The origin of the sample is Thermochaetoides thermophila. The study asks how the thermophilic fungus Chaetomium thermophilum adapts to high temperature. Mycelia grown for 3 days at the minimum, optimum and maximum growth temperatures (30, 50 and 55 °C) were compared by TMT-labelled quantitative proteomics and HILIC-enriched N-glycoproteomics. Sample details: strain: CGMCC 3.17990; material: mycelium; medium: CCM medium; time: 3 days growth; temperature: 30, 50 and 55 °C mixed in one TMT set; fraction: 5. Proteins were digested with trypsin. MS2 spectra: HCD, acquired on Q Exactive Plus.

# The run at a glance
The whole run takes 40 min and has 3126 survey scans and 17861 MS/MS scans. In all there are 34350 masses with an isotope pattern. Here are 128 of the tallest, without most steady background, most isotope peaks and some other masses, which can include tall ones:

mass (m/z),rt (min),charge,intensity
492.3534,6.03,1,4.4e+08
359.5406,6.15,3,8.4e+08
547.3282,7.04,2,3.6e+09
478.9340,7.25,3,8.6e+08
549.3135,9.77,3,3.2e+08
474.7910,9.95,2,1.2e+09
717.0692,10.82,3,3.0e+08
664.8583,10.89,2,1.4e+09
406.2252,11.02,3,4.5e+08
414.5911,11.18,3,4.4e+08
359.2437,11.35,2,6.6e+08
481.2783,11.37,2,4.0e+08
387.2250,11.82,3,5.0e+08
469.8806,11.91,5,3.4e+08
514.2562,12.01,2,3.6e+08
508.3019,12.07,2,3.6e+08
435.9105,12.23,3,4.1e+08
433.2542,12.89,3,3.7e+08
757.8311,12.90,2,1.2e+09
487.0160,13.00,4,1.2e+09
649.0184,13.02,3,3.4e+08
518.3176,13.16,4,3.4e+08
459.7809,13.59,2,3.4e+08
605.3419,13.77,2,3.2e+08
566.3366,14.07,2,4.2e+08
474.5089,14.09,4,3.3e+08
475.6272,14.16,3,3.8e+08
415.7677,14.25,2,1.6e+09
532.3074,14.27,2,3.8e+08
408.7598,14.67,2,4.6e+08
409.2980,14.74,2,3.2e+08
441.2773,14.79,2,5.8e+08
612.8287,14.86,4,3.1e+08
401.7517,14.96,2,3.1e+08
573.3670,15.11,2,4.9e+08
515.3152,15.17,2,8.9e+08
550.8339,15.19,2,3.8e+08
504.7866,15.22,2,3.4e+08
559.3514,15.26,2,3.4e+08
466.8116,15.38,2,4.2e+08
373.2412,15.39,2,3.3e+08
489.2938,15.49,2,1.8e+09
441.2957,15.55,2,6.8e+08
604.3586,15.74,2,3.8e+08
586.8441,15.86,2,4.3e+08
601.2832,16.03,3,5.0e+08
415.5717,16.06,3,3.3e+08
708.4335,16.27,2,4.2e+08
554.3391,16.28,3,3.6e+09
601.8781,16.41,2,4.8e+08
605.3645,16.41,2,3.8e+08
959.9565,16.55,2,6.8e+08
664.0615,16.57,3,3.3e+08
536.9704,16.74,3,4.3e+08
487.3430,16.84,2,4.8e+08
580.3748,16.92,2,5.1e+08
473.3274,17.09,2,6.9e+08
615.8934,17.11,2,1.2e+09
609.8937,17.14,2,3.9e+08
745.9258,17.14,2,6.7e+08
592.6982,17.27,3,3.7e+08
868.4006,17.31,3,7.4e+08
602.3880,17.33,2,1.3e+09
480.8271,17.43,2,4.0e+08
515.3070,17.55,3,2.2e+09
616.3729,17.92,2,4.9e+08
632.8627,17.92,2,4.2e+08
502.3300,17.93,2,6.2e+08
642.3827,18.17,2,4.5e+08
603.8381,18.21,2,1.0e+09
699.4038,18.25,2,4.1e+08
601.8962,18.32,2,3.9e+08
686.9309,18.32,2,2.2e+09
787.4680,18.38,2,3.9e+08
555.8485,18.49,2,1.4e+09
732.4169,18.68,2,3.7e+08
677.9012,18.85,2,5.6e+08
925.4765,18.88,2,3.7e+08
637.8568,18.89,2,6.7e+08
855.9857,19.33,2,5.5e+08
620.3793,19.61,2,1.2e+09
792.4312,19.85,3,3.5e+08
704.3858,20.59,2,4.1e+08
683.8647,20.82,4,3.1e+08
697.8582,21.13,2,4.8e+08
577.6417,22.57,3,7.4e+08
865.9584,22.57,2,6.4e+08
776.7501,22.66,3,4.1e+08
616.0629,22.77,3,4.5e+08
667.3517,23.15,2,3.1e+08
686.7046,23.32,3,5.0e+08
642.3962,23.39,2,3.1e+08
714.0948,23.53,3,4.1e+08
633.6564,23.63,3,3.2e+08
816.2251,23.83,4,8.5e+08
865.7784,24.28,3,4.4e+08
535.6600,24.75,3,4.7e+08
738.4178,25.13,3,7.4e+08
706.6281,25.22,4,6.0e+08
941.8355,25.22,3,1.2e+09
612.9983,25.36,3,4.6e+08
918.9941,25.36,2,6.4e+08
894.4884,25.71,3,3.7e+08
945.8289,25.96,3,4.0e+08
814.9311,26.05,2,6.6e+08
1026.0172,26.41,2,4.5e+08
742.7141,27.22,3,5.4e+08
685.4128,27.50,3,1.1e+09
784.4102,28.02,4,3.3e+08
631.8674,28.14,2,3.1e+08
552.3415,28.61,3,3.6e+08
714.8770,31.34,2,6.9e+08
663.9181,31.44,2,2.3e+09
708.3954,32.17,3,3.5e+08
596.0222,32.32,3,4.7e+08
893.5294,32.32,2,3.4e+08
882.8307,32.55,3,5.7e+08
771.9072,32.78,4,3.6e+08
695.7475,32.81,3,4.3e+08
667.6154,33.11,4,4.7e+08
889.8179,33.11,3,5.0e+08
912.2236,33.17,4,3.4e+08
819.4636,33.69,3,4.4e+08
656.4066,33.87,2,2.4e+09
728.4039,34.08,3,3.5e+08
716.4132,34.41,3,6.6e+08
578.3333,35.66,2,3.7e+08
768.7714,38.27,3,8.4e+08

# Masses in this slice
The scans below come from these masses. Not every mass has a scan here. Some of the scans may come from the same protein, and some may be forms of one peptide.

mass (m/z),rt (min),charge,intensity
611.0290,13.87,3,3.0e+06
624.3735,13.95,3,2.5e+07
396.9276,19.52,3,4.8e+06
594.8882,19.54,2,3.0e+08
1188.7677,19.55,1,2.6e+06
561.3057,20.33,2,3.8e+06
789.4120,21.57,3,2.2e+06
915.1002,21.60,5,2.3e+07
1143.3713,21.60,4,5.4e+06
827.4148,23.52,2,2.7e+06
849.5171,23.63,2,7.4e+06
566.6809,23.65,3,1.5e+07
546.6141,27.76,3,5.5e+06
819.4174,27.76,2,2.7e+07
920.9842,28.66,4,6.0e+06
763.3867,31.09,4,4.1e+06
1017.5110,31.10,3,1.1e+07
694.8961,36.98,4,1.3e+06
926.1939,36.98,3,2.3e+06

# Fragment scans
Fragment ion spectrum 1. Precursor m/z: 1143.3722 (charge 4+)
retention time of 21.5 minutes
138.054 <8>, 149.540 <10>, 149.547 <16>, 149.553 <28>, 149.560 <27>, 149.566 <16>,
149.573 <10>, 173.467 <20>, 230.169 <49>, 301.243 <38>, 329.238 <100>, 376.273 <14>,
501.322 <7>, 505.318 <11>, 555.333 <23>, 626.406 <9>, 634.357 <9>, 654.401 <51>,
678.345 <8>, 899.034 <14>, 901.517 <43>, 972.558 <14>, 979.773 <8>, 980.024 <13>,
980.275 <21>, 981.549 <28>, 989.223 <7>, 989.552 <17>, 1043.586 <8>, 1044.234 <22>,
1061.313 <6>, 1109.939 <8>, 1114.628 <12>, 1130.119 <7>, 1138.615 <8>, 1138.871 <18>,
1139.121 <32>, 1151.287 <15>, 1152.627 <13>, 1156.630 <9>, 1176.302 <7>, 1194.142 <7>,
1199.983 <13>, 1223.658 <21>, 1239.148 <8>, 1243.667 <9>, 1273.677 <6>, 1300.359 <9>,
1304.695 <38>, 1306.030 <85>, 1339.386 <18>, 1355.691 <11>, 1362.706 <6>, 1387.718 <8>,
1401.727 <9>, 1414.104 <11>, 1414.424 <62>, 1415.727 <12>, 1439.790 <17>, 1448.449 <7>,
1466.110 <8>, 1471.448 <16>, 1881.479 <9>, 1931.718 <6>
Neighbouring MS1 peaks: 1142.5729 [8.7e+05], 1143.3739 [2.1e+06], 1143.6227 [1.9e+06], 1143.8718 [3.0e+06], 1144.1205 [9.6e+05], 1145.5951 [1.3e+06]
Possible sequences:
1) [+229.1629]-VPEVPPAAEGVAEEK[+229.1629]PAEQAGEEK[+229.1629]PVEAAAPAVEEK[+229.1629] picked at isotope +1 0.99
Annotated peaks: b1 = 329.238 | y32^3+ = 1306.030 | y35^3+ = 1414.424 | b4 = 654.401 | whole tag = 230.169 | y6 = 901.517 | y21^2+ = 1304.695 | a1 = 301.243 | precursor-NH3^4+ 13C = 1139.121 | b15^2+ = 981.549 | b3 = 555.333 | b24^3+ = 1044.234 | b30^3+ = 1223.658 | precursor-NH3^4+ = 1138.871 | y12 = 1439.790 | y22^3+ 13C = 989.552 | y13^2+ = 899.034 | y1 = 376.273 | y7 = 972.558 | b29^3+ = 1199.983 | b27^3+ = 1152.627 | y9 = 1114.628 | y2 = 505.318 | y3 = 634.357 | a4 = 626.406 | y10 = 1243.667 | precursor-H2O^4+ = 1138.615 | y8 = 1043.586 | b28^3+ = 1176.302 | y22^3+ = 989.223 | b18^2+ = 1130.119 | b19^2+ = 1194.142 | y31^3+ = 1273.677

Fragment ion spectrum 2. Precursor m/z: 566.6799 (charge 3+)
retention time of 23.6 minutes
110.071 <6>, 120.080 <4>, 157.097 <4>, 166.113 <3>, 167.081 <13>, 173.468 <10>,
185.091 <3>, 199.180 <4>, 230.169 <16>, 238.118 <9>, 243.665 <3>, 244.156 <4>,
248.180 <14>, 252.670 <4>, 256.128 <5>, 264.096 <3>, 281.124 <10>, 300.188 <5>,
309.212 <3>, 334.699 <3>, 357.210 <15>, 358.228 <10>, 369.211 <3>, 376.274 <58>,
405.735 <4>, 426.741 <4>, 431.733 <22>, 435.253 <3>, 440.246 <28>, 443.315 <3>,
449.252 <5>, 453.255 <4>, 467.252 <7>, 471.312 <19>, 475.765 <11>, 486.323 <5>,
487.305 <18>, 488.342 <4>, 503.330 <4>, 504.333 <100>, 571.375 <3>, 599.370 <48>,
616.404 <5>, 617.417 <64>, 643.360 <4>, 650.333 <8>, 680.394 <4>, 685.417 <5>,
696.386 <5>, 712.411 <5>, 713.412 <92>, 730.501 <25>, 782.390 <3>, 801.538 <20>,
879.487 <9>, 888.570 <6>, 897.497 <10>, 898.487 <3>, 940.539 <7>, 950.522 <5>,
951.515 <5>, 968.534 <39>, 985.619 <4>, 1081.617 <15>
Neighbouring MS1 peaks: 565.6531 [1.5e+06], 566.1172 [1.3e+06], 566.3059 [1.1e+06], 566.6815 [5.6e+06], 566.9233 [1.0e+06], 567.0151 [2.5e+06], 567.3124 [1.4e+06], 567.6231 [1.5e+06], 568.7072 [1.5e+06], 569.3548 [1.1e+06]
Possible sequences:
1) [+229.1629]-QLQNPSALLQK[+229.1629] 0.99
Annotated peaks: y2 = 504.333 | b4 = 713.412 | y3 = 617.417 | y1 = 376.274 | b3 = 599.370 | b7 = 968.534 | y4 = 730.501 | y5 = 801.538 | b2 = 471.312 | y2-NH3 = 487.305 | whole tag = 230.169 | b8 = 1081.617 | int PS-H2O = 167.081 | b1 = 358.228 | b6 = 897.497 | int PSA-H2O = 238.118 | b6-H2O = 879.487 | a7 = 940.539 | y6 = 888.570 | y2-H2O = 486.323 | a4 = 685.417 | b7-NH3 = 951.515 | b4-NH3 = 696.386 | b7-H2O = 950.522 | int PSA = 256.128 | y2-NH3^2+ = 244.156 | y7 = 985.619 | int PS-CO = 157.097 | y2^2+ = 252.670 | int PS = 185.091 | int PSAL = 369.211 | y3^2+ = 309.212 | a3 = 571.375 | a2 = 443.315

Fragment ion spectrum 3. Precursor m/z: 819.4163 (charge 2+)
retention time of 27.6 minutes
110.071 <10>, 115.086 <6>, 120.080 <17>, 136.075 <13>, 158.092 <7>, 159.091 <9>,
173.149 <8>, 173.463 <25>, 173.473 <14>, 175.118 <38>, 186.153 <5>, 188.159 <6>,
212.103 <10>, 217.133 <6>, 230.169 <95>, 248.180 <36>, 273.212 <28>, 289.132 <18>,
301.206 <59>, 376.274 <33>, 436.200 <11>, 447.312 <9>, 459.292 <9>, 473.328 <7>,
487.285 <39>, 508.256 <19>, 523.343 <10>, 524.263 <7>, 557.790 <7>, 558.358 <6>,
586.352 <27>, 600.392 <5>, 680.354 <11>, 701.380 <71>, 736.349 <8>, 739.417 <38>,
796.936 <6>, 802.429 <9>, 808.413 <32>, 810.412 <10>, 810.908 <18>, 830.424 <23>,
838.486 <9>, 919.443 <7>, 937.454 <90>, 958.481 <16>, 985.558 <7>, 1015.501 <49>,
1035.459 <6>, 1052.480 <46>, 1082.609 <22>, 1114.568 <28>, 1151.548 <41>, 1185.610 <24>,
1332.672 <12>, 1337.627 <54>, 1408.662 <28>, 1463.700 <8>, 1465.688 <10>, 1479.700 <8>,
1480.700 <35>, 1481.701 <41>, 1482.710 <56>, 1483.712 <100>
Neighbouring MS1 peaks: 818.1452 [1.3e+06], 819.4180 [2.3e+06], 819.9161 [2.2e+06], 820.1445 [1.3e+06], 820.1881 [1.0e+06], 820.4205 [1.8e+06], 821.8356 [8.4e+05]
Possible sequences:
1) [+229.1629]-AWVDEQGVAFMR 0.99
Annotated peaks: whole tag = 230.169 | y8 = 937.454 | b4 = 701.380 | b1 = 301.206 | y11 = 1337.627 | b7 = 1015.501 | y9 = 1052.480 | y10 = 1151.548 | b2 = 487.285 | y1 = 175.118 | y7 = 808.413 | a1 = 273.212 | b8 = 1114.568 | b3 = 586.352 | b9 = 1185.610 | b5 = 830.424 | y2-NH3 = 289.132 | precursor-NH3^2+ = 810.908 | immonium F = 120.080 | b6 = 958.481 | b10 = 1332.672 | y3-NH3 = 436.200 | y6 = 680.354 | precursor-H2O^2+ = 810.412 | a5 = 802.429 | immonium W = 159.091 | a2 = 459.292 | y1-NH3 = 158.092 | y8-H2O = 919.443 | y4 = 524.263 | y9-NH3 = 1035.459 | a3 = 558.358

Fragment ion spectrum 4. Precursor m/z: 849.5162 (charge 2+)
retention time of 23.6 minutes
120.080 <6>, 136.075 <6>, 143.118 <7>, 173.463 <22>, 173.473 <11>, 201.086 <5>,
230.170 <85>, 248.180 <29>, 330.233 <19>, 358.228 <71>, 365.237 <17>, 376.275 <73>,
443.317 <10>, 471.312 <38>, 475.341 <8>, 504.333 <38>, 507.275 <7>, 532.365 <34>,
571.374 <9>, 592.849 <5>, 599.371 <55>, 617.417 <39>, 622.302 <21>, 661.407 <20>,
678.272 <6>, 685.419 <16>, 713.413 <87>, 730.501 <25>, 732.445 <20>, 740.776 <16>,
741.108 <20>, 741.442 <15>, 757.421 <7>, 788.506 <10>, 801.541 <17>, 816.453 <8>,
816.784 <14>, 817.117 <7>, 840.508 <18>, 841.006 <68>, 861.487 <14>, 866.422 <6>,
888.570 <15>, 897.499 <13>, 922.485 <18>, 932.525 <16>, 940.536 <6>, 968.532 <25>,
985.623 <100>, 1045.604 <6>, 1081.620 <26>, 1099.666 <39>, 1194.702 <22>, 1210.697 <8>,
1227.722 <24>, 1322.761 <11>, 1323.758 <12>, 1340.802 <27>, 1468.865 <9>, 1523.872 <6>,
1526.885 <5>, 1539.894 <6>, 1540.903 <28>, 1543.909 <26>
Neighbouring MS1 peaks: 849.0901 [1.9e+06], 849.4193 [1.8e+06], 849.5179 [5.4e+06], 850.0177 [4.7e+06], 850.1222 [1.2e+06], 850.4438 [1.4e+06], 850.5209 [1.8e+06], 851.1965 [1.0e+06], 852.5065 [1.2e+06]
The same neutral mass as scan 2, at another charge and at about the same time. Recurring here: that scan's b8, y1, y2, y3, y4, y5, y6 and y7.
Possible sequences:
1) [+229.1629]-QLQNPSALLQK[+229.1629] 0.99
Annotated peaks: y7 = 985.623 | b4 = 713.413 | whole tag = 230.170 | y1 = 376.275 | b1 = 358.228 | precursor-NH3^2+ = 841.006 | b3 = 599.371 | y8 = 1099.666 | y3 = 617.417 | b2 = 471.312 | y2 = 504.333 | y10 = 1340.802 | b8 = 1081.620 | b7 = 968.532 | y4 = 730.501 | y9 = 1227.722 | b9 = 1194.702 | a1 = 330.233 | precursor-H2O^2+ = 840.508 | y5 = 801.541 | a4 = 685.419 | y6 = 888.570 | b6 = 897.499 | b10 13C = 1323.758 | b10 = 1322.761 | a2 = 443.317 | a3 = 571.374 | y9-NH3 = 1210.697 | a7 = 940.536

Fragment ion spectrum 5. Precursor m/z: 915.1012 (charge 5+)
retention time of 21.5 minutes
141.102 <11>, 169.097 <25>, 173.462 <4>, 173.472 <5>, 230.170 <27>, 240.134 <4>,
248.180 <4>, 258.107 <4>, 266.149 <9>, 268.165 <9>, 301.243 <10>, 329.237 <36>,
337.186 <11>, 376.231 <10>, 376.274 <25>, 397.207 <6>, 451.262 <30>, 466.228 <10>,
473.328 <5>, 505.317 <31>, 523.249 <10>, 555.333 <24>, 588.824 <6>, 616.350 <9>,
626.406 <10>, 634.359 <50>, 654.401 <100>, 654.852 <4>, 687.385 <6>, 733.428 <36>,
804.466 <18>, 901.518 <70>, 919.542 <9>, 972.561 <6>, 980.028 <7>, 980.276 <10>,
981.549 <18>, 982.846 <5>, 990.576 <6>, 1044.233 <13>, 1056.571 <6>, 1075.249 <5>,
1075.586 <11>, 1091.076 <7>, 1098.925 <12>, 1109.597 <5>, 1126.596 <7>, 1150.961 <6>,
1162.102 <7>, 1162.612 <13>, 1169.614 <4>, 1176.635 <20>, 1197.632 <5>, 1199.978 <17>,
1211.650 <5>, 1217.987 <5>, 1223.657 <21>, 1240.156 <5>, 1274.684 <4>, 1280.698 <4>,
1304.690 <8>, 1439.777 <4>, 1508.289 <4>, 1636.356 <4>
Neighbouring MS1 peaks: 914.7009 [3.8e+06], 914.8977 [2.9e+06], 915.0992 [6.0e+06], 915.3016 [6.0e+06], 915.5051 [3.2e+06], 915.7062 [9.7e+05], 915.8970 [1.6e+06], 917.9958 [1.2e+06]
Possible sequences:
1) [+229.1629]-VPEVPPAAEGVAEEK[+229.1629]PAEQAGEEK[+229.1629]PVEAAAPAVEEK[+229.1629] picked at isotope +2 0.99
Annotated peaks: b4 = 654.401 | y6 = 901.518 | y3 = 634.359 | b1 = 329.237 | y4 = 733.428 | y2 = 505.317 | y6^2+ = 451.262 | whole tag = 230.170 | y1 = 376.274 | int PA = 169.097 | b3 = 555.333 | b30^3+ = 1223.657 | b10 = 1176.635 | y5 = 804.466 | b15^2+ = 981.549 | b29^3+ = 1199.978 | b24^3+ = 1044.233 | y25^3+ = 1098.925 | y24^3+ 13C = 1075.586 | int PA-CO = 141.102 | int PPAA = 337.186 | int PPAAE = 466.228 | int PPAAEG = 523.249 | a1 = 301.243 | a4 = 626.406 | int PPA = 266.149 | y3-H2O = 616.350 | int PAV = 268.165 | b7 = 919.542 | y21^2+ = 1304.690 | int PVEA = 397.207 | y27^3+ = 1150.961 | int AEEK[+229.1629] = 687.385 | y7 = 972.561 | y16^2+ = 1056.571 | b8 = 990.576 | y19-H2O^2+ = 1211.650 | y24^3+ = 1075.249 | b26^3+ = 1109.597 | int PAA = 240.134 | int EQ = 258.107

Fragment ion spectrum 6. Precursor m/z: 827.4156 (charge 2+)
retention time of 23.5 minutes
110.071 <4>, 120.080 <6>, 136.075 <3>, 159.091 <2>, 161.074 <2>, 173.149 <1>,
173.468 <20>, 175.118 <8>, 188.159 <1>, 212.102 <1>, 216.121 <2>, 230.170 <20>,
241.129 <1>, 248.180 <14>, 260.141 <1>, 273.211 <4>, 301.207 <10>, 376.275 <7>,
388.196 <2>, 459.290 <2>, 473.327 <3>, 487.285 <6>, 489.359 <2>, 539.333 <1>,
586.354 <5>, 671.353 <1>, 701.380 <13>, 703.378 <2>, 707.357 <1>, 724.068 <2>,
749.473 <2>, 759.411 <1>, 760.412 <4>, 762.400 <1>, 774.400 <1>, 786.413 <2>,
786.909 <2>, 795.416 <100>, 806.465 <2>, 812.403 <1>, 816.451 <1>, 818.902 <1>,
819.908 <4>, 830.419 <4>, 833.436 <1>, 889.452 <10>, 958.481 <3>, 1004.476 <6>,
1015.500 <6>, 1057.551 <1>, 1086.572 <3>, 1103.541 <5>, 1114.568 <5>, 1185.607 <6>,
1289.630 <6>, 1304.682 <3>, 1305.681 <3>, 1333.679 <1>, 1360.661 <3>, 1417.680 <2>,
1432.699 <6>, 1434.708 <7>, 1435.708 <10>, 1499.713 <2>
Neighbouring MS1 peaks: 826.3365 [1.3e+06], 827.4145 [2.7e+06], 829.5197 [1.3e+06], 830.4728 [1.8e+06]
Compared with scan 3, this peptide measures about 16.00 Da heavier. Recurring here: that scan's b3, b4, b5, b6, b7, b8, b9 and y1.
Possible sequences:
1) [+229.1629]-AWVDEQGVAFM[+15.9949]R 0.99
Annotated peaks: precursor-CH4SO^2+ = 795.416 | whole tag = 230.170 | b4 = 701.380 | y8-CH4SO = 889.452 | b1 = 301.207 | y1 = 175.118 | y11-CH4SO = 1289.630 | y9-CH4SO = 1004.476 | b2 = 487.285 | b9 = 1185.607 | immonium F = 120.080 | b7 = 1015.500 | y10-CH4SO = 1103.541 | b3 = 586.354 | b8 = 1114.568 | a1 = 273.211 | y7-CH4SO = 760.412 | b5 = 830.419 | a8 = 1086.572 | b6 = 958.481 | immonium W = 159.091 | a2 = 459.290 | precursor-NH3^2+ = 818.902

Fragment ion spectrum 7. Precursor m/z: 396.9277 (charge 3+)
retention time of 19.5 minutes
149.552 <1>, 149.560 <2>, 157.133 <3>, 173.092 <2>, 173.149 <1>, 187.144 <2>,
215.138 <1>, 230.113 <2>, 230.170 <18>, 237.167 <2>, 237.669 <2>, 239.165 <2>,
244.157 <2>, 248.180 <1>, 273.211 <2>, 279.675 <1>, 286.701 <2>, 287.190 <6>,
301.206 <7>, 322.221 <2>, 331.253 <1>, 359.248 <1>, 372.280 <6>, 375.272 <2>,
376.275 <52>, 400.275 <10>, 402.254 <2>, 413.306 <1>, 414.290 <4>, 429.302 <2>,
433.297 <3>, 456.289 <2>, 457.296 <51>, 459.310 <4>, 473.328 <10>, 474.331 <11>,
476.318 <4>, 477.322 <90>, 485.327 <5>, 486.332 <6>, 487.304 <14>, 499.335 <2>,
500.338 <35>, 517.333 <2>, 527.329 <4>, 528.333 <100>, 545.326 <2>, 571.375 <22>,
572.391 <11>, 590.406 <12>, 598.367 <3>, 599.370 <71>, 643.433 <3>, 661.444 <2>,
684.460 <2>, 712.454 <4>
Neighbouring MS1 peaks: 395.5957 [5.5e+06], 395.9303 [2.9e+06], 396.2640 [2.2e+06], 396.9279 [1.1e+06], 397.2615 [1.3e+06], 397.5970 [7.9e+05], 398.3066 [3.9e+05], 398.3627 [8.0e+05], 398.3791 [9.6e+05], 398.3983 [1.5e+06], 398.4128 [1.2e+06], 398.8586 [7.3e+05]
Possible sequences:
1) [+229.1629]-GLGAALTK[+229.1629] 0.99
Annotated peaks: b4 = 528.333 | y2 = 477.322 | b5 = 599.370 | y1 = 376.275 | b3 = 457.296 | a4 = 500.338 | a5 = 571.375 | whole tag = 230.170 | y3 = 590.406 | y3-H2O = 572.391 | b2 = 400.275 | a2 = 372.280 | b1 = 287.190 | y2-H2O = 459.310 | b6 = 712.454 | y4-H2O = 643.433 | a3 = 429.302 | y3-H2O^2+ = 286.701 | y2^2+ = 239.165 | y4-H2O^2+ = 322.221 | int LT-CO = 187.144 | a6 = 684.460 | y4 = 661.444 | y1-NH3 = 359.248 | int LT = 215.138

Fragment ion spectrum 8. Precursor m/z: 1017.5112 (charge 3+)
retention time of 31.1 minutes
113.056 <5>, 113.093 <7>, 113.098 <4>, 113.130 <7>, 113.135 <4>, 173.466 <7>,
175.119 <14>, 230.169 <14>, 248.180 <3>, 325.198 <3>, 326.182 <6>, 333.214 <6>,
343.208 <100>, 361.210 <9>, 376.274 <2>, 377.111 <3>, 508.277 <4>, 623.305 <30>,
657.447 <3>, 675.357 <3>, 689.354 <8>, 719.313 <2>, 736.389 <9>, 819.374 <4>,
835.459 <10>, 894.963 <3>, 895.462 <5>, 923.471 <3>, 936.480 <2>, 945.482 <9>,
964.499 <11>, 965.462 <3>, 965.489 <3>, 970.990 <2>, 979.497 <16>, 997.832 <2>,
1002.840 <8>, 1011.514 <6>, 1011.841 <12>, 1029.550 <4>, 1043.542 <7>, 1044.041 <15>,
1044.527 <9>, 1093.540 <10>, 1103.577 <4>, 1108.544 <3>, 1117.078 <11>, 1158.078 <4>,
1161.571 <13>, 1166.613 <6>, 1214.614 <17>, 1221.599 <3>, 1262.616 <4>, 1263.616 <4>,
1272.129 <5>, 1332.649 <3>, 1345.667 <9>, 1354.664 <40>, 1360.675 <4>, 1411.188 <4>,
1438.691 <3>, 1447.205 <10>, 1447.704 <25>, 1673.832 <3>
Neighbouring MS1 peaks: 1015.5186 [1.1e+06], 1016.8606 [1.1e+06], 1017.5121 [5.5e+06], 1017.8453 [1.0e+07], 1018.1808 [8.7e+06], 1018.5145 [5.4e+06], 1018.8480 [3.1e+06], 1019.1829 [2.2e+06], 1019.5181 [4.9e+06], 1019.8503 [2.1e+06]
Possible sequences:
1) [+229.1629]-MFDLVEEQRPNSLTPVFVTC[+57.0215]DPAR 0.99
Annotated peaks: y3 = 343.208 | b21^2+ = 1354.664 | b3 = 623.305 | y21^2+ = 1214.614 | y17^2+ = 979.497 | b16^2+ 13C = 1044.041 | whole tag = 230.169 | y1 = 175.119 | y10 = 1161.571 | precursor-NH3^3+ = 1011.841 | b17^2+ = 1117.078 | b6 = 964.499 | b7 = 1093.540 | b5 = 835.459 | b14^2+ = 945.482 | b1 = 361.210 | b4 = 736.389 | y23^2+ = 1345.667 | b9^2+ = 689.354 | b16^2+ = 1043.542 | y3-NH3 = 326.182 | b18^2+ = 1166.613 | a1 = 333.214 | precursor-H2O^3+ = 1011.514 | b13^2+ 13C = 895.462 | y22^2+ = 1272.129 | b2 = 508.277 | y20^2+ = 1158.078 | y22-NH3^2+ = 1263.616 | y11 = 1262.616 | b9-NH3 = 1360.675 | b8 = 1221.599 | y19^2+ = 1108.544 | b13^2+ = 894.963 | y3-H2O = 325.198 | y15 = 1673.832 | int TC[+57.0215]D = 377.111 | y6 = 719.313 | b14-H2O^2+ = 936.480 | y17-NH3^2+ = 970.990

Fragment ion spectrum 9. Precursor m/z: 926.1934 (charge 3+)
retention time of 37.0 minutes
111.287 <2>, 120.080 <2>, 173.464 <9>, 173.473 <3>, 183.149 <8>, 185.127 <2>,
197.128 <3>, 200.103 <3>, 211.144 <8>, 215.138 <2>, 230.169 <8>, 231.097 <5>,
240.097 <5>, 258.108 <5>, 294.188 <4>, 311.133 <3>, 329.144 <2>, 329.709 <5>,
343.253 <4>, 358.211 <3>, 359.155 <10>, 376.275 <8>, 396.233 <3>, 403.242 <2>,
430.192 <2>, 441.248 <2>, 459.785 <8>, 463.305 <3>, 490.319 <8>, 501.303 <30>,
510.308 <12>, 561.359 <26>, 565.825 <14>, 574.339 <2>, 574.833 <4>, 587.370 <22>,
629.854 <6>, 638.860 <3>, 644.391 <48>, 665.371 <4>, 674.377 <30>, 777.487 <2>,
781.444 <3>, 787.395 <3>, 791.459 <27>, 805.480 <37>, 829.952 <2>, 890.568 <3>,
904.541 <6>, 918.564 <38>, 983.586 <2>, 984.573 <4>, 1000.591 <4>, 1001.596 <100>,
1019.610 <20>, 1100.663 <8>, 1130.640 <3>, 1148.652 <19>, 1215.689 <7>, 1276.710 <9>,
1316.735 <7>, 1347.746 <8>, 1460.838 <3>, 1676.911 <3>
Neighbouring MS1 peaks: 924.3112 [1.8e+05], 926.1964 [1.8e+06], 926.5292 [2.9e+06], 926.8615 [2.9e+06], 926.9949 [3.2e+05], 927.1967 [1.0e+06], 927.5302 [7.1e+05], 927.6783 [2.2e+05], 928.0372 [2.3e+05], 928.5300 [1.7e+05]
Possible sequences:
1) [+229.1629]-IFAPFLTEQALTDVPLFGPNK[+229.1629] 0.99
Annotated peaks: y7 = 1001.596 | y4 = 644.391 | b6 = 918.564 | b5 = 805.480 | y7^2+ = 501.303 | y5 = 791.459 | b3 = 561.359 | y3 = 587.370 | b7 = 1019.610 | b8 = 1148.652 | int TEQ = 359.155 | b9 = 1276.710 | int PL = 211.144 | y1 = 376.275 | whole tag = 230.169 | b10 = 1347.746 | y8 = 1100.663 | int PL-CO = 183.149 | b2 = 490.319 | y10 = 1316.735 | y9 = 1215.689 | y6 = 904.541 | int TE = 231.097 | int EQ-H2O = 240.097 | int EQ = 258.108 | y3^2+ = 294.188 | b1 = 343.253 | y7-NH3 = 984.573 | y5^2+ = 396.233 | a6 = 890.568 | int VP = 197.128 | int QA = 200.103 | b13 = 1676.911 | b11 = 1460.838 | int EQA-H2O = 311.133 | b8-H2O = 1130.640 | int PFL = 358.211 | int LT = 215.138 | int AL = 185.127 | immonium F = 120.080 | a5 = 777.487 | int EQA = 329.144 | int TEQA = 430.192

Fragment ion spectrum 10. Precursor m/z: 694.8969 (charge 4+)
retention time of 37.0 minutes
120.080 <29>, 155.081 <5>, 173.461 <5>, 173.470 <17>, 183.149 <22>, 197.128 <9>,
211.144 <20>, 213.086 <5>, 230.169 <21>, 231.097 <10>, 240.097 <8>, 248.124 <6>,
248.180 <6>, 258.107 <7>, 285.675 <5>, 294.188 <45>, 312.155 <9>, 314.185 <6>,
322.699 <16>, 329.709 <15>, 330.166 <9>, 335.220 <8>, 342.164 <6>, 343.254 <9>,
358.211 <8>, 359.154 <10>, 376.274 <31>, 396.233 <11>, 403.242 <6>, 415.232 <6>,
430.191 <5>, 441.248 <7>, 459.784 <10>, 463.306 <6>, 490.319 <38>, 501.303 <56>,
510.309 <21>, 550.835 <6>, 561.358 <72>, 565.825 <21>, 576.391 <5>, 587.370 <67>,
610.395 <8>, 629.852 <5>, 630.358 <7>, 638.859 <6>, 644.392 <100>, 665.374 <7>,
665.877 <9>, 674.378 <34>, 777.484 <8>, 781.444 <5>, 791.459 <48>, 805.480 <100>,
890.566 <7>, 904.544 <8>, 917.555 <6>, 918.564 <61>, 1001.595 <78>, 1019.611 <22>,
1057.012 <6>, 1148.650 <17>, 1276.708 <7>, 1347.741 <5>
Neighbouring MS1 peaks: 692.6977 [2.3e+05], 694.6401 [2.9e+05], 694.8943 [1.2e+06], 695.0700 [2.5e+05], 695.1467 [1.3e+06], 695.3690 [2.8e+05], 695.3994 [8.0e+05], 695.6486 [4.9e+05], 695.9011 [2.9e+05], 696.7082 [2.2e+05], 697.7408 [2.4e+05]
The same neutral mass as scan 9, in a different charge state and at about the same time. Shared peaks include that scan's y3, y3^2+, y4, y5, y5^2+, y6, y7 and y7^2+.
Possible sequences:
1) [+229.1629]-IFAPFLTEQALTDVPLFGPNK[+229.1629] 0.99
Annotated peaks: b5 = 805.480 | y4 = 644.392 | y7 = 1001.595 | b3 = 561.358 | y3 = 587.370 | b6 = 918.564 | y7^2+ = 501.303 | y5 = 791.459 | y3^2+ = 294.188 | b2 = 490.319 | y1 = 376.274 | immonium F = 120.080 | b7 = 1019.611 | int PL-CO = 183.149 | whole tag = 230.169 | int PL = 211.144 | b8 = 1148.650 | y4^2+ = 322.699 | y5^2+ = 396.233 | int TE = 231.097 | int TEQ = 359.154 | int DVP = 312.155 | int LTD = 330.166 | b1 = 343.254 | int VP = 197.128 | y6 = 904.544 | int EQ-H2O = 240.097 | int PFL = 358.211 | a5 = 777.484 | int EQ = 258.107 | a6 = 890.566 | b9 = 1276.708 | int PLFG = 415.232 | y8^2+ = 550.835 | y4-NH3^2+ = 314.185 | b10 = 1347.741 | int GP = 155.081 | y3-NH3^2+ = 285.675 | int TEQA = 430.191 | int TE-H2O = 213.086

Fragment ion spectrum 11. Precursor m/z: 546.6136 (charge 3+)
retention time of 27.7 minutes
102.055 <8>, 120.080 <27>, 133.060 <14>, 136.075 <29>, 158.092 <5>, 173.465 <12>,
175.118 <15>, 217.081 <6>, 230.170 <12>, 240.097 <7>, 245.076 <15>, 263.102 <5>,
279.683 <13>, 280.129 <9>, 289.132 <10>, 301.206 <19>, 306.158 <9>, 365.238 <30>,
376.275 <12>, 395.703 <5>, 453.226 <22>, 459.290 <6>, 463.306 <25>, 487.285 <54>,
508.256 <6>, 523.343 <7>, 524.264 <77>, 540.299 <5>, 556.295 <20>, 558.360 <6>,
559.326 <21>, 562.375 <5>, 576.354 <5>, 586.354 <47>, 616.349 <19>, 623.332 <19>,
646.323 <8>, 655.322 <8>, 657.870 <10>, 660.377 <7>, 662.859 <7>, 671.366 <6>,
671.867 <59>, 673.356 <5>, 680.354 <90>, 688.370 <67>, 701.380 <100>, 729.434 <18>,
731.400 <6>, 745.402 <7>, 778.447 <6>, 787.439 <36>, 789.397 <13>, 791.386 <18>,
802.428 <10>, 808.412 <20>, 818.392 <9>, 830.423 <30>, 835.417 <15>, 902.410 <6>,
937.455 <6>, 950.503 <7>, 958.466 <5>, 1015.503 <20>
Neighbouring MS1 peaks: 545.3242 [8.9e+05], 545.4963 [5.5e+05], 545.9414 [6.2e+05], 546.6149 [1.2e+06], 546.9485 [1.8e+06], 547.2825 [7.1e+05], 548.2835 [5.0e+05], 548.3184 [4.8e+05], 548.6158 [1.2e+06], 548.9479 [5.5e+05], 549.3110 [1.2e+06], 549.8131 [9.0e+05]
Same neutral mass as scan 3, at another charge and at about the same time. The peaks in common include that scan's b4, b5, b7, y1, y4, y6, y7 and y8.
Possible sequences:
1) [+229.1629]-AWVDEQGVAFMR 0.99
Annotated peaks: b4 = 701.380 | y6 = 680.354 | y4 = 524.264 | b2 = 487.285 | b3 = 586.354 | b5 = 830.423 | immonium F = 120.080 | y3 = 453.226 | y7 = 808.412 | b7 = 1015.503 | y5 = 623.332 | b1 = 301.206 | y7-NH3 = 791.386 | y1 = 175.118 | int DE = 245.076 | whole tag = 230.170 | y2-NH3 = 289.132 | a5 = 802.428 | y2 = 306.158 | immonium E = 102.055 | int DE-CO = 217.081 | a2 = 459.290 | y8 = 937.455 | a3 = 558.360 | y1-NH3 = 158.092

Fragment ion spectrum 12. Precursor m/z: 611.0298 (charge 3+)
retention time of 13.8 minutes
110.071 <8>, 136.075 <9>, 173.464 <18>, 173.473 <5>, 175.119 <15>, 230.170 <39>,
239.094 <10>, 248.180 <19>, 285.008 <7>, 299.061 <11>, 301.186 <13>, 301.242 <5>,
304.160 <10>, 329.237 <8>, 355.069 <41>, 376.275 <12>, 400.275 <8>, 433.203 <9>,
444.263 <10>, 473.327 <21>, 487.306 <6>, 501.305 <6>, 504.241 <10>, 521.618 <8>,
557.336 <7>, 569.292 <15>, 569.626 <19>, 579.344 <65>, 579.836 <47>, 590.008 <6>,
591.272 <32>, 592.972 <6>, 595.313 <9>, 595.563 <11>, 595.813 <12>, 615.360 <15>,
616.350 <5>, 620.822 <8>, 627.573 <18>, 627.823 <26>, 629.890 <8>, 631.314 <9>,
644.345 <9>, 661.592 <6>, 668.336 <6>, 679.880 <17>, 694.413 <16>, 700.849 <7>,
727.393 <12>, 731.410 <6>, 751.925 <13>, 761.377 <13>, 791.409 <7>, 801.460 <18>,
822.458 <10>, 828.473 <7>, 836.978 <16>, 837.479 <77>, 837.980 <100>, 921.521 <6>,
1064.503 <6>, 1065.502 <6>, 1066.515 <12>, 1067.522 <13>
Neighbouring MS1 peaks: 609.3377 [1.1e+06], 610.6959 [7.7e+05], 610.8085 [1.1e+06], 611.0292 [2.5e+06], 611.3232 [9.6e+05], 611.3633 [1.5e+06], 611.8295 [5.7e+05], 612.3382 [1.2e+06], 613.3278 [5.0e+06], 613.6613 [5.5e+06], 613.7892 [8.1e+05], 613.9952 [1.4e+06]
Possible sequences:
1) [+229.1629]-VDEAK[+229.1629]VEEPK[+229.1629] 0.90
Annotated peaks: whole tag = 230.170 | y2 = 473.327 | b8^2+ = 679.880 | y8^2+ = 694.413 | b7^2+ = 615.360 | y9^2+ = 751.925 | y1 = 376.275 | b2 = 444.263 | b4 = 644.345 | y7^2+ = 629.890 | b1 = 329.237 | b5^2+ = 501.305 | y4 = 731.410 | a4 = 616.350 | a1 = 301.242

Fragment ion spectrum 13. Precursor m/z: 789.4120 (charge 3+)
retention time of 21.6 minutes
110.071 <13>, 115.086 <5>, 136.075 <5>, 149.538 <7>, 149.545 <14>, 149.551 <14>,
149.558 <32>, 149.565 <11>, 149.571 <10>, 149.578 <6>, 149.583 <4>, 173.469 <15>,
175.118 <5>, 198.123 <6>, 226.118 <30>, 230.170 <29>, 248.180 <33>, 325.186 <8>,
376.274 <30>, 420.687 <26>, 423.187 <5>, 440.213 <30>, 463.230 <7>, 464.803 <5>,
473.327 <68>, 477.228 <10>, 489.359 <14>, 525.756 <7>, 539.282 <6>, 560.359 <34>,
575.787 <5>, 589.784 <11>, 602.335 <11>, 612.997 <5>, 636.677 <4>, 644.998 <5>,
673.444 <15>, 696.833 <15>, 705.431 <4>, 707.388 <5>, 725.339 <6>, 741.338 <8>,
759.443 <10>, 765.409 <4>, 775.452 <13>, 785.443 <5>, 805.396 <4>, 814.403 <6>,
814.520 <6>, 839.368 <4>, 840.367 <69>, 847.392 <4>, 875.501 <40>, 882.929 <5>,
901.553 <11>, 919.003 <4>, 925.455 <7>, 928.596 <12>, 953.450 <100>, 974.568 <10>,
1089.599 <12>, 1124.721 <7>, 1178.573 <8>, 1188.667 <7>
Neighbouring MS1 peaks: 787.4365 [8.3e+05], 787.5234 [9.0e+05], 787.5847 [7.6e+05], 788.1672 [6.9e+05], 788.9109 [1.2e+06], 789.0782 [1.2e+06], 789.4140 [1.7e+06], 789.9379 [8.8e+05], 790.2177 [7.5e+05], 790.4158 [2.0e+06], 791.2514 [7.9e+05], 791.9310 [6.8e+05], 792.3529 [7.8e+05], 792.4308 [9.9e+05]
Possible sequences:
1) [+229.1629]-EHNDDIPQVDVSDLSPK[+229.1629] 0.99
Annotated peaks: b6 = 953.450 | b5 = 840.367 | y2 = 473.327 | y6 = 875.501 | y3 = 560.359 | int PQ = 226.118 | y1 = 376.274 | int PQVD = 440.213 | whole tag = 230.170 | b5^2+ = 420.687 | b10^2+ = 696.833 | y4 = 673.444 | immonium H = 110.071 | y8 = 1089.599 | b8^2+ = 589.784 | b6^2+ = 477.228 | y7 = 974.568 | b8 = 1178.573 | int PQV = 325.186 | y9 = 1188.667 | a6 = 925.455 | b7^2+ = 525.756 | int PQ-CO = 198.123 | int PQVDV = 539.282 | b4 = 725.339 | y11^2+ = 707.388 | b13^2+ = 847.392

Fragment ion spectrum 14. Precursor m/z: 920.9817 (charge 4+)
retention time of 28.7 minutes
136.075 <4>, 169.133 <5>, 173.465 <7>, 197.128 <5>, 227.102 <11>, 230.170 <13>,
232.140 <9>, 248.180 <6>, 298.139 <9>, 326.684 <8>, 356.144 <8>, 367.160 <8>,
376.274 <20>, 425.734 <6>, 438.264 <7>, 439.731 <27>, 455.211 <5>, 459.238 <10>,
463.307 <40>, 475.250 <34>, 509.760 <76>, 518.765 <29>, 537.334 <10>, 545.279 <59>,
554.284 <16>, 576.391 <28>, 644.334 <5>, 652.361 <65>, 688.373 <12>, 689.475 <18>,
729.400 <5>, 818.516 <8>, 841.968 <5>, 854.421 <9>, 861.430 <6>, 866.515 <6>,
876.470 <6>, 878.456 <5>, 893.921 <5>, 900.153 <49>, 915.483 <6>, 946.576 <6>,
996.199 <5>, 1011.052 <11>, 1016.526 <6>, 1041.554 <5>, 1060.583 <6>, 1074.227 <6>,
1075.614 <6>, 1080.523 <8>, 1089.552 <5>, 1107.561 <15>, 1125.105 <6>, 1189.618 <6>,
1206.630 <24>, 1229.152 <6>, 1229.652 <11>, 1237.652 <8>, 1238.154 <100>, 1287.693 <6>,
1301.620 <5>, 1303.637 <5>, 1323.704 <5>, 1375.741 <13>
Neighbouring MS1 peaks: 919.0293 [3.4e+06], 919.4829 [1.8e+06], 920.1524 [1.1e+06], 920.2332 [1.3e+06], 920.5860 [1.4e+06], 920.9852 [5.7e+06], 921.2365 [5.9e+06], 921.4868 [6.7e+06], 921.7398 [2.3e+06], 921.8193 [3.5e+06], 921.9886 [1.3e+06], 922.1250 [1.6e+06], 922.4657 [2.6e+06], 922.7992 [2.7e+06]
Possible sequences:
1) [+229.1629]-AHVDPEASAVPEEVC[+57.0215]EK[+229.1629]AEVEQELLSK[+229.1629] 0.99
Annotated peaks: y17^2+ = 1238.154 | b8-H2O^2+ = 509.760 | b4 = 652.361 | b9-H2O^2+ = 545.279 | y2 = 463.307 | b7^2+ = 475.250 | b8^2+ = 518.765 | y3 = 576.391 | b6^2+ = 439.731 | b10 = 1206.630 | y1 = 376.274 | y4 = 689.475 | b9^2+ = 554.284 | b9 = 1107.561 | whole tag = 230.170 | int PE = 227.102 | y13^2+ = 1011.052 | y17-H2O^2+ 13C = 1229.652 | b3 = 537.334 | int PEA = 298.139 | y5 = 818.516 | b4^2+ = 326.684 | int PEE = 356.144 | b2 = 438.264 | y7 = 1075.614 | y15^2+ = 1125.105 | y6 = 946.576 | y14^2+ = 1060.583 | y11^2+ = 866.515 | y18^2+ = 1287.693 | y17-H2O^2+ = 1229.152 | b6 = 878.456 | int VP = 197.128 | int VP-CO = 169.133 | b9-H2O = 1089.552 | int VPEE = 455.211

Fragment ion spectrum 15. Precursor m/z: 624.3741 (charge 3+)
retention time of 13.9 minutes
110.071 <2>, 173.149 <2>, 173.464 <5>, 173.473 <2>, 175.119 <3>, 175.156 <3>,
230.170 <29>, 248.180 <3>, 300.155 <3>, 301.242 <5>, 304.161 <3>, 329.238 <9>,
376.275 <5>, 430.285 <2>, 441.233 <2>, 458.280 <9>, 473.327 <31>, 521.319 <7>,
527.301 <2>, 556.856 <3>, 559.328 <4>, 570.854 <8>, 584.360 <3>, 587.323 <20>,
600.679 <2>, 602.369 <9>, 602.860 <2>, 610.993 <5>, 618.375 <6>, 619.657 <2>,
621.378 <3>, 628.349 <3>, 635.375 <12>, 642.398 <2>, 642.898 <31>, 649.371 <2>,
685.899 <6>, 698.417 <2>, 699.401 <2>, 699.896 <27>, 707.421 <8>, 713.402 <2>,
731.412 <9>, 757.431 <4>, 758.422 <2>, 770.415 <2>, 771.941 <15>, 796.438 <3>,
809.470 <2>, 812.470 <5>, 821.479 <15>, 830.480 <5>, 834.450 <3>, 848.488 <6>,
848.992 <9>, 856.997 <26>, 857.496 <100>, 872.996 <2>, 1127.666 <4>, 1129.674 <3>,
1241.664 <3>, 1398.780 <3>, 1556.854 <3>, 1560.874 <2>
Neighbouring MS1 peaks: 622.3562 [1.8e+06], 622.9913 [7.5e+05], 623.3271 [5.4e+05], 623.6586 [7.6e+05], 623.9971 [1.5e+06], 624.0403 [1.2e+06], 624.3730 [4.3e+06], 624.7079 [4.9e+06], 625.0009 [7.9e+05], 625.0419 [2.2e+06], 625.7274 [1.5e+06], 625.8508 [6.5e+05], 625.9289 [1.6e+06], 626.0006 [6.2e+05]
Possible sequences:
1) [+229.1629]-VEEPK[+229.1629]VEEPK[+229.1629] 0.99
Annotated peaks: y2 = 473.327 | y7^2+ = 642.898 | whole tag = 230.170 | b8^2+ = 699.896 | b3 = 587.323 | y9^2+ = 771.941 | b7^2+ = 635.375 | b2 = 458.280 | b1 = 329.238 | y4 = 731.412 | y3 = 602.369 | y8^2+ = 707.421 | b6^2+ = 570.854 | b5^2+ = 521.319 | precursor-H2O^3+ = 618.375 | a1 = 301.242 | y5 = 830.480 | y1 = 376.275 | y5-H2O = 812.470 | a3 = 559.328 | y3-H2O = 584.360 | b8 = 1398.780 | y8-H2O^2+ = 698.417 | a2 = 430.285 | y4-H2O = 713.402

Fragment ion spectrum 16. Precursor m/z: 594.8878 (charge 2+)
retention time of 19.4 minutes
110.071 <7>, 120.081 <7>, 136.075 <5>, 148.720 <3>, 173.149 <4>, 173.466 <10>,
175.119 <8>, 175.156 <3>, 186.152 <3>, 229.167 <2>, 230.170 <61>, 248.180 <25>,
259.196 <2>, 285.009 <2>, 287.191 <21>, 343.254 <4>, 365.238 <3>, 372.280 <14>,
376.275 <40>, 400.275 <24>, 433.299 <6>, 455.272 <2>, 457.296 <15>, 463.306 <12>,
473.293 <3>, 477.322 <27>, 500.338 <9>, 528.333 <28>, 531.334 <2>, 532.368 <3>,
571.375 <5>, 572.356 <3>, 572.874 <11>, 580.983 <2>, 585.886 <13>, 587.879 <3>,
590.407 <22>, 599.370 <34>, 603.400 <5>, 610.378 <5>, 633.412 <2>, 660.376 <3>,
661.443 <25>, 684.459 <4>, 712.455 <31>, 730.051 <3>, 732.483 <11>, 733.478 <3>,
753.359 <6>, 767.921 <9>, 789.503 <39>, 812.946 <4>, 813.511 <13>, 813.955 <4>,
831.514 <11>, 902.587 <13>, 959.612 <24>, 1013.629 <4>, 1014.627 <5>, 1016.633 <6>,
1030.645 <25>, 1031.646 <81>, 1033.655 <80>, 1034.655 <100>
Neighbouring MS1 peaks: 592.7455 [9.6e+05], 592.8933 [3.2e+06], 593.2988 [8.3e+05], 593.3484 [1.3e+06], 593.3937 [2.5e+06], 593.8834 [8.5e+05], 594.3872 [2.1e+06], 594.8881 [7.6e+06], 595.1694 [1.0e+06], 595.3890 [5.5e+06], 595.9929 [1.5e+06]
The same neutral mass as scan 7, in a different charge state and at about the same time. Shared peaks include that scan's b3, b4, b5, b6, y1, y2, y3 and y4.
Possible sequences:
1) [+229.1629]-GLGAALTK[+229.1629] 0.99
Annotated peaks: whole tag = 230.170 | y1 = 376.275 | y6 = 789.503 | b5 = 599.370 | b6 = 712.455 | b4 = 528.333 | y2 = 477.322 | y4 = 661.443 | b2 = 400.275 | y3 = 590.407 | b1 = 287.191 | b3 = 457.296 | a2 = 372.280 | precursor-H2O^2+ = 585.886 | y7 = 902.587 | y5 = 732.483 | a4 = 500.338 | a5 = 571.375 | a6 = 684.459 | a1 = 259.196

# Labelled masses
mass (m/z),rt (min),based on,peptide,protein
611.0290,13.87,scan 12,[+229.1629]-VDEAK[+229.1629]VEEPK[+229.1629],AMP-activated protein kinase glycogen-binding domain-containing protein (G0S9L1)
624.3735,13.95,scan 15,[+229.1629]-VEEPK[+229.1629]VEEPK[+229.1629],AMP-activated protein kinase glycogen-binding domain-containing protein (G0S9L1)
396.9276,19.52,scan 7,[+229.1629]-GLGAALTK[+229.1629],ATP synthase-like protein (G0SCT4)
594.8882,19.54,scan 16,[+229.1629]-GLGAALTK[+229.1629],ATP synthase-like protein (G0SCT4)
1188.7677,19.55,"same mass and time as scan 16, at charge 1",[+229.1629]-GLGAALTK[+229.1629],ATP synthase-like protein (G0SCT4)
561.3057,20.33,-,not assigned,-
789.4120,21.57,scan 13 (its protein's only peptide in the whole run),[+229.1629]-EHNDDIPQVDVSDLSPK[+229.1629],Pentatricopeptide repeat-containing protein (G0SFP2) (rests on one peptide)
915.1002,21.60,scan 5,[+229.1629]-VPEVPPAAEGVAEEK[+229.1629]PAEQAGEEK[+229.1629]PVEAAAPAVEEK[+229.1629] picked at isotope +2,AMP-activated protein kinase glycogen-binding domain-containing protein (G0S9L1)
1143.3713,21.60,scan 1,[+229.1629]-VPEVPPAAEGVAEEK[+229.1629]PAEQAGEEK[+229.1629]PVEAAAPAVEEK[+229.1629] picked at isotope +1,AMP-activated protein kinase glycogen-binding domain-containing protein (G0S9L1)
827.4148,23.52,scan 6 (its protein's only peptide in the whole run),[+229.1629]-AWVDEQGVAFM[+15.9949]R,L-asparaginase-like protein (G0SAB3) (rests on one peptide)
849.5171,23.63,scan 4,[+229.1629]-QLQNPSALLQK[+229.1629],ATP synthase-like protein (G0SCT4)
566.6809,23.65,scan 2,[+229.1629]-QLQNPSALLQK[+229.1629],ATP synthase-like protein (G0SCT4)
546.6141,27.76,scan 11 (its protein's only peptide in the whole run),[+229.1629]-AWVDEQGVAFMR,L-asparaginase-like protein (G0SAB3) (rests on one peptide)
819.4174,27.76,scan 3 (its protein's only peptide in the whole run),[+229.1629]-AWVDEQGVAFMR,L-asparaginase-like protein (G0SAB3) (rests on one peptide)
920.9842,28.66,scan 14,[+229.1629]-AHVDPEASAVPEEVC[+57.0215]EK[+229.1629]AEVEQELLSK[+229.1629],AMP-activated protein kinase glycogen-binding domain-containing protein (G0S9L1)
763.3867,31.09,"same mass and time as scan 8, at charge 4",[+229.1629]-MFDLVEEQRPNSLTPVFVTC[+57.0215]DPAR,Cytochrome c oxidase-like protein (G0S1N2)
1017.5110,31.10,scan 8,[+229.1629]-MFDLVEEQRPNSLTPVFVTC[+57.0215]DPAR,Cytochrome c oxidase-like protein (G0S1N2)
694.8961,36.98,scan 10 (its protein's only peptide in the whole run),[+229.1629]-IFAPFLTEQALTDVPLFGPNK[+229.1629],MIOS-like alpha-solenoid domain-containing protein (G0S5Z2) (rests on one peptide)
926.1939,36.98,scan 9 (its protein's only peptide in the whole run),[+229.1629]-IFAPFLTEQALTDVPLFGPNK[+229.1629],MIOS-like alpha-solenoid domain-containing protein (G0S5Z2) (rests on one peptide)

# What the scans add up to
- Scans 1, 5, 12, 14 and 15: 4 peptides of AMP-activated protein kinase glycogen-binding domain-containing protein (CTHT_0046280, G0S9L1, Chaetomium thermophilum). These scans cover residues 387-449, 537-546 and 837-846 of its 972 residues.
- Scans 2, 4, 7 and 16: 2 peptides of ATP synthase-like protein (CTHT_0058350, G0SCT4, Chaetomium thermophilum). These scans cover residues 76-83 and 140-150 of its 202 residues.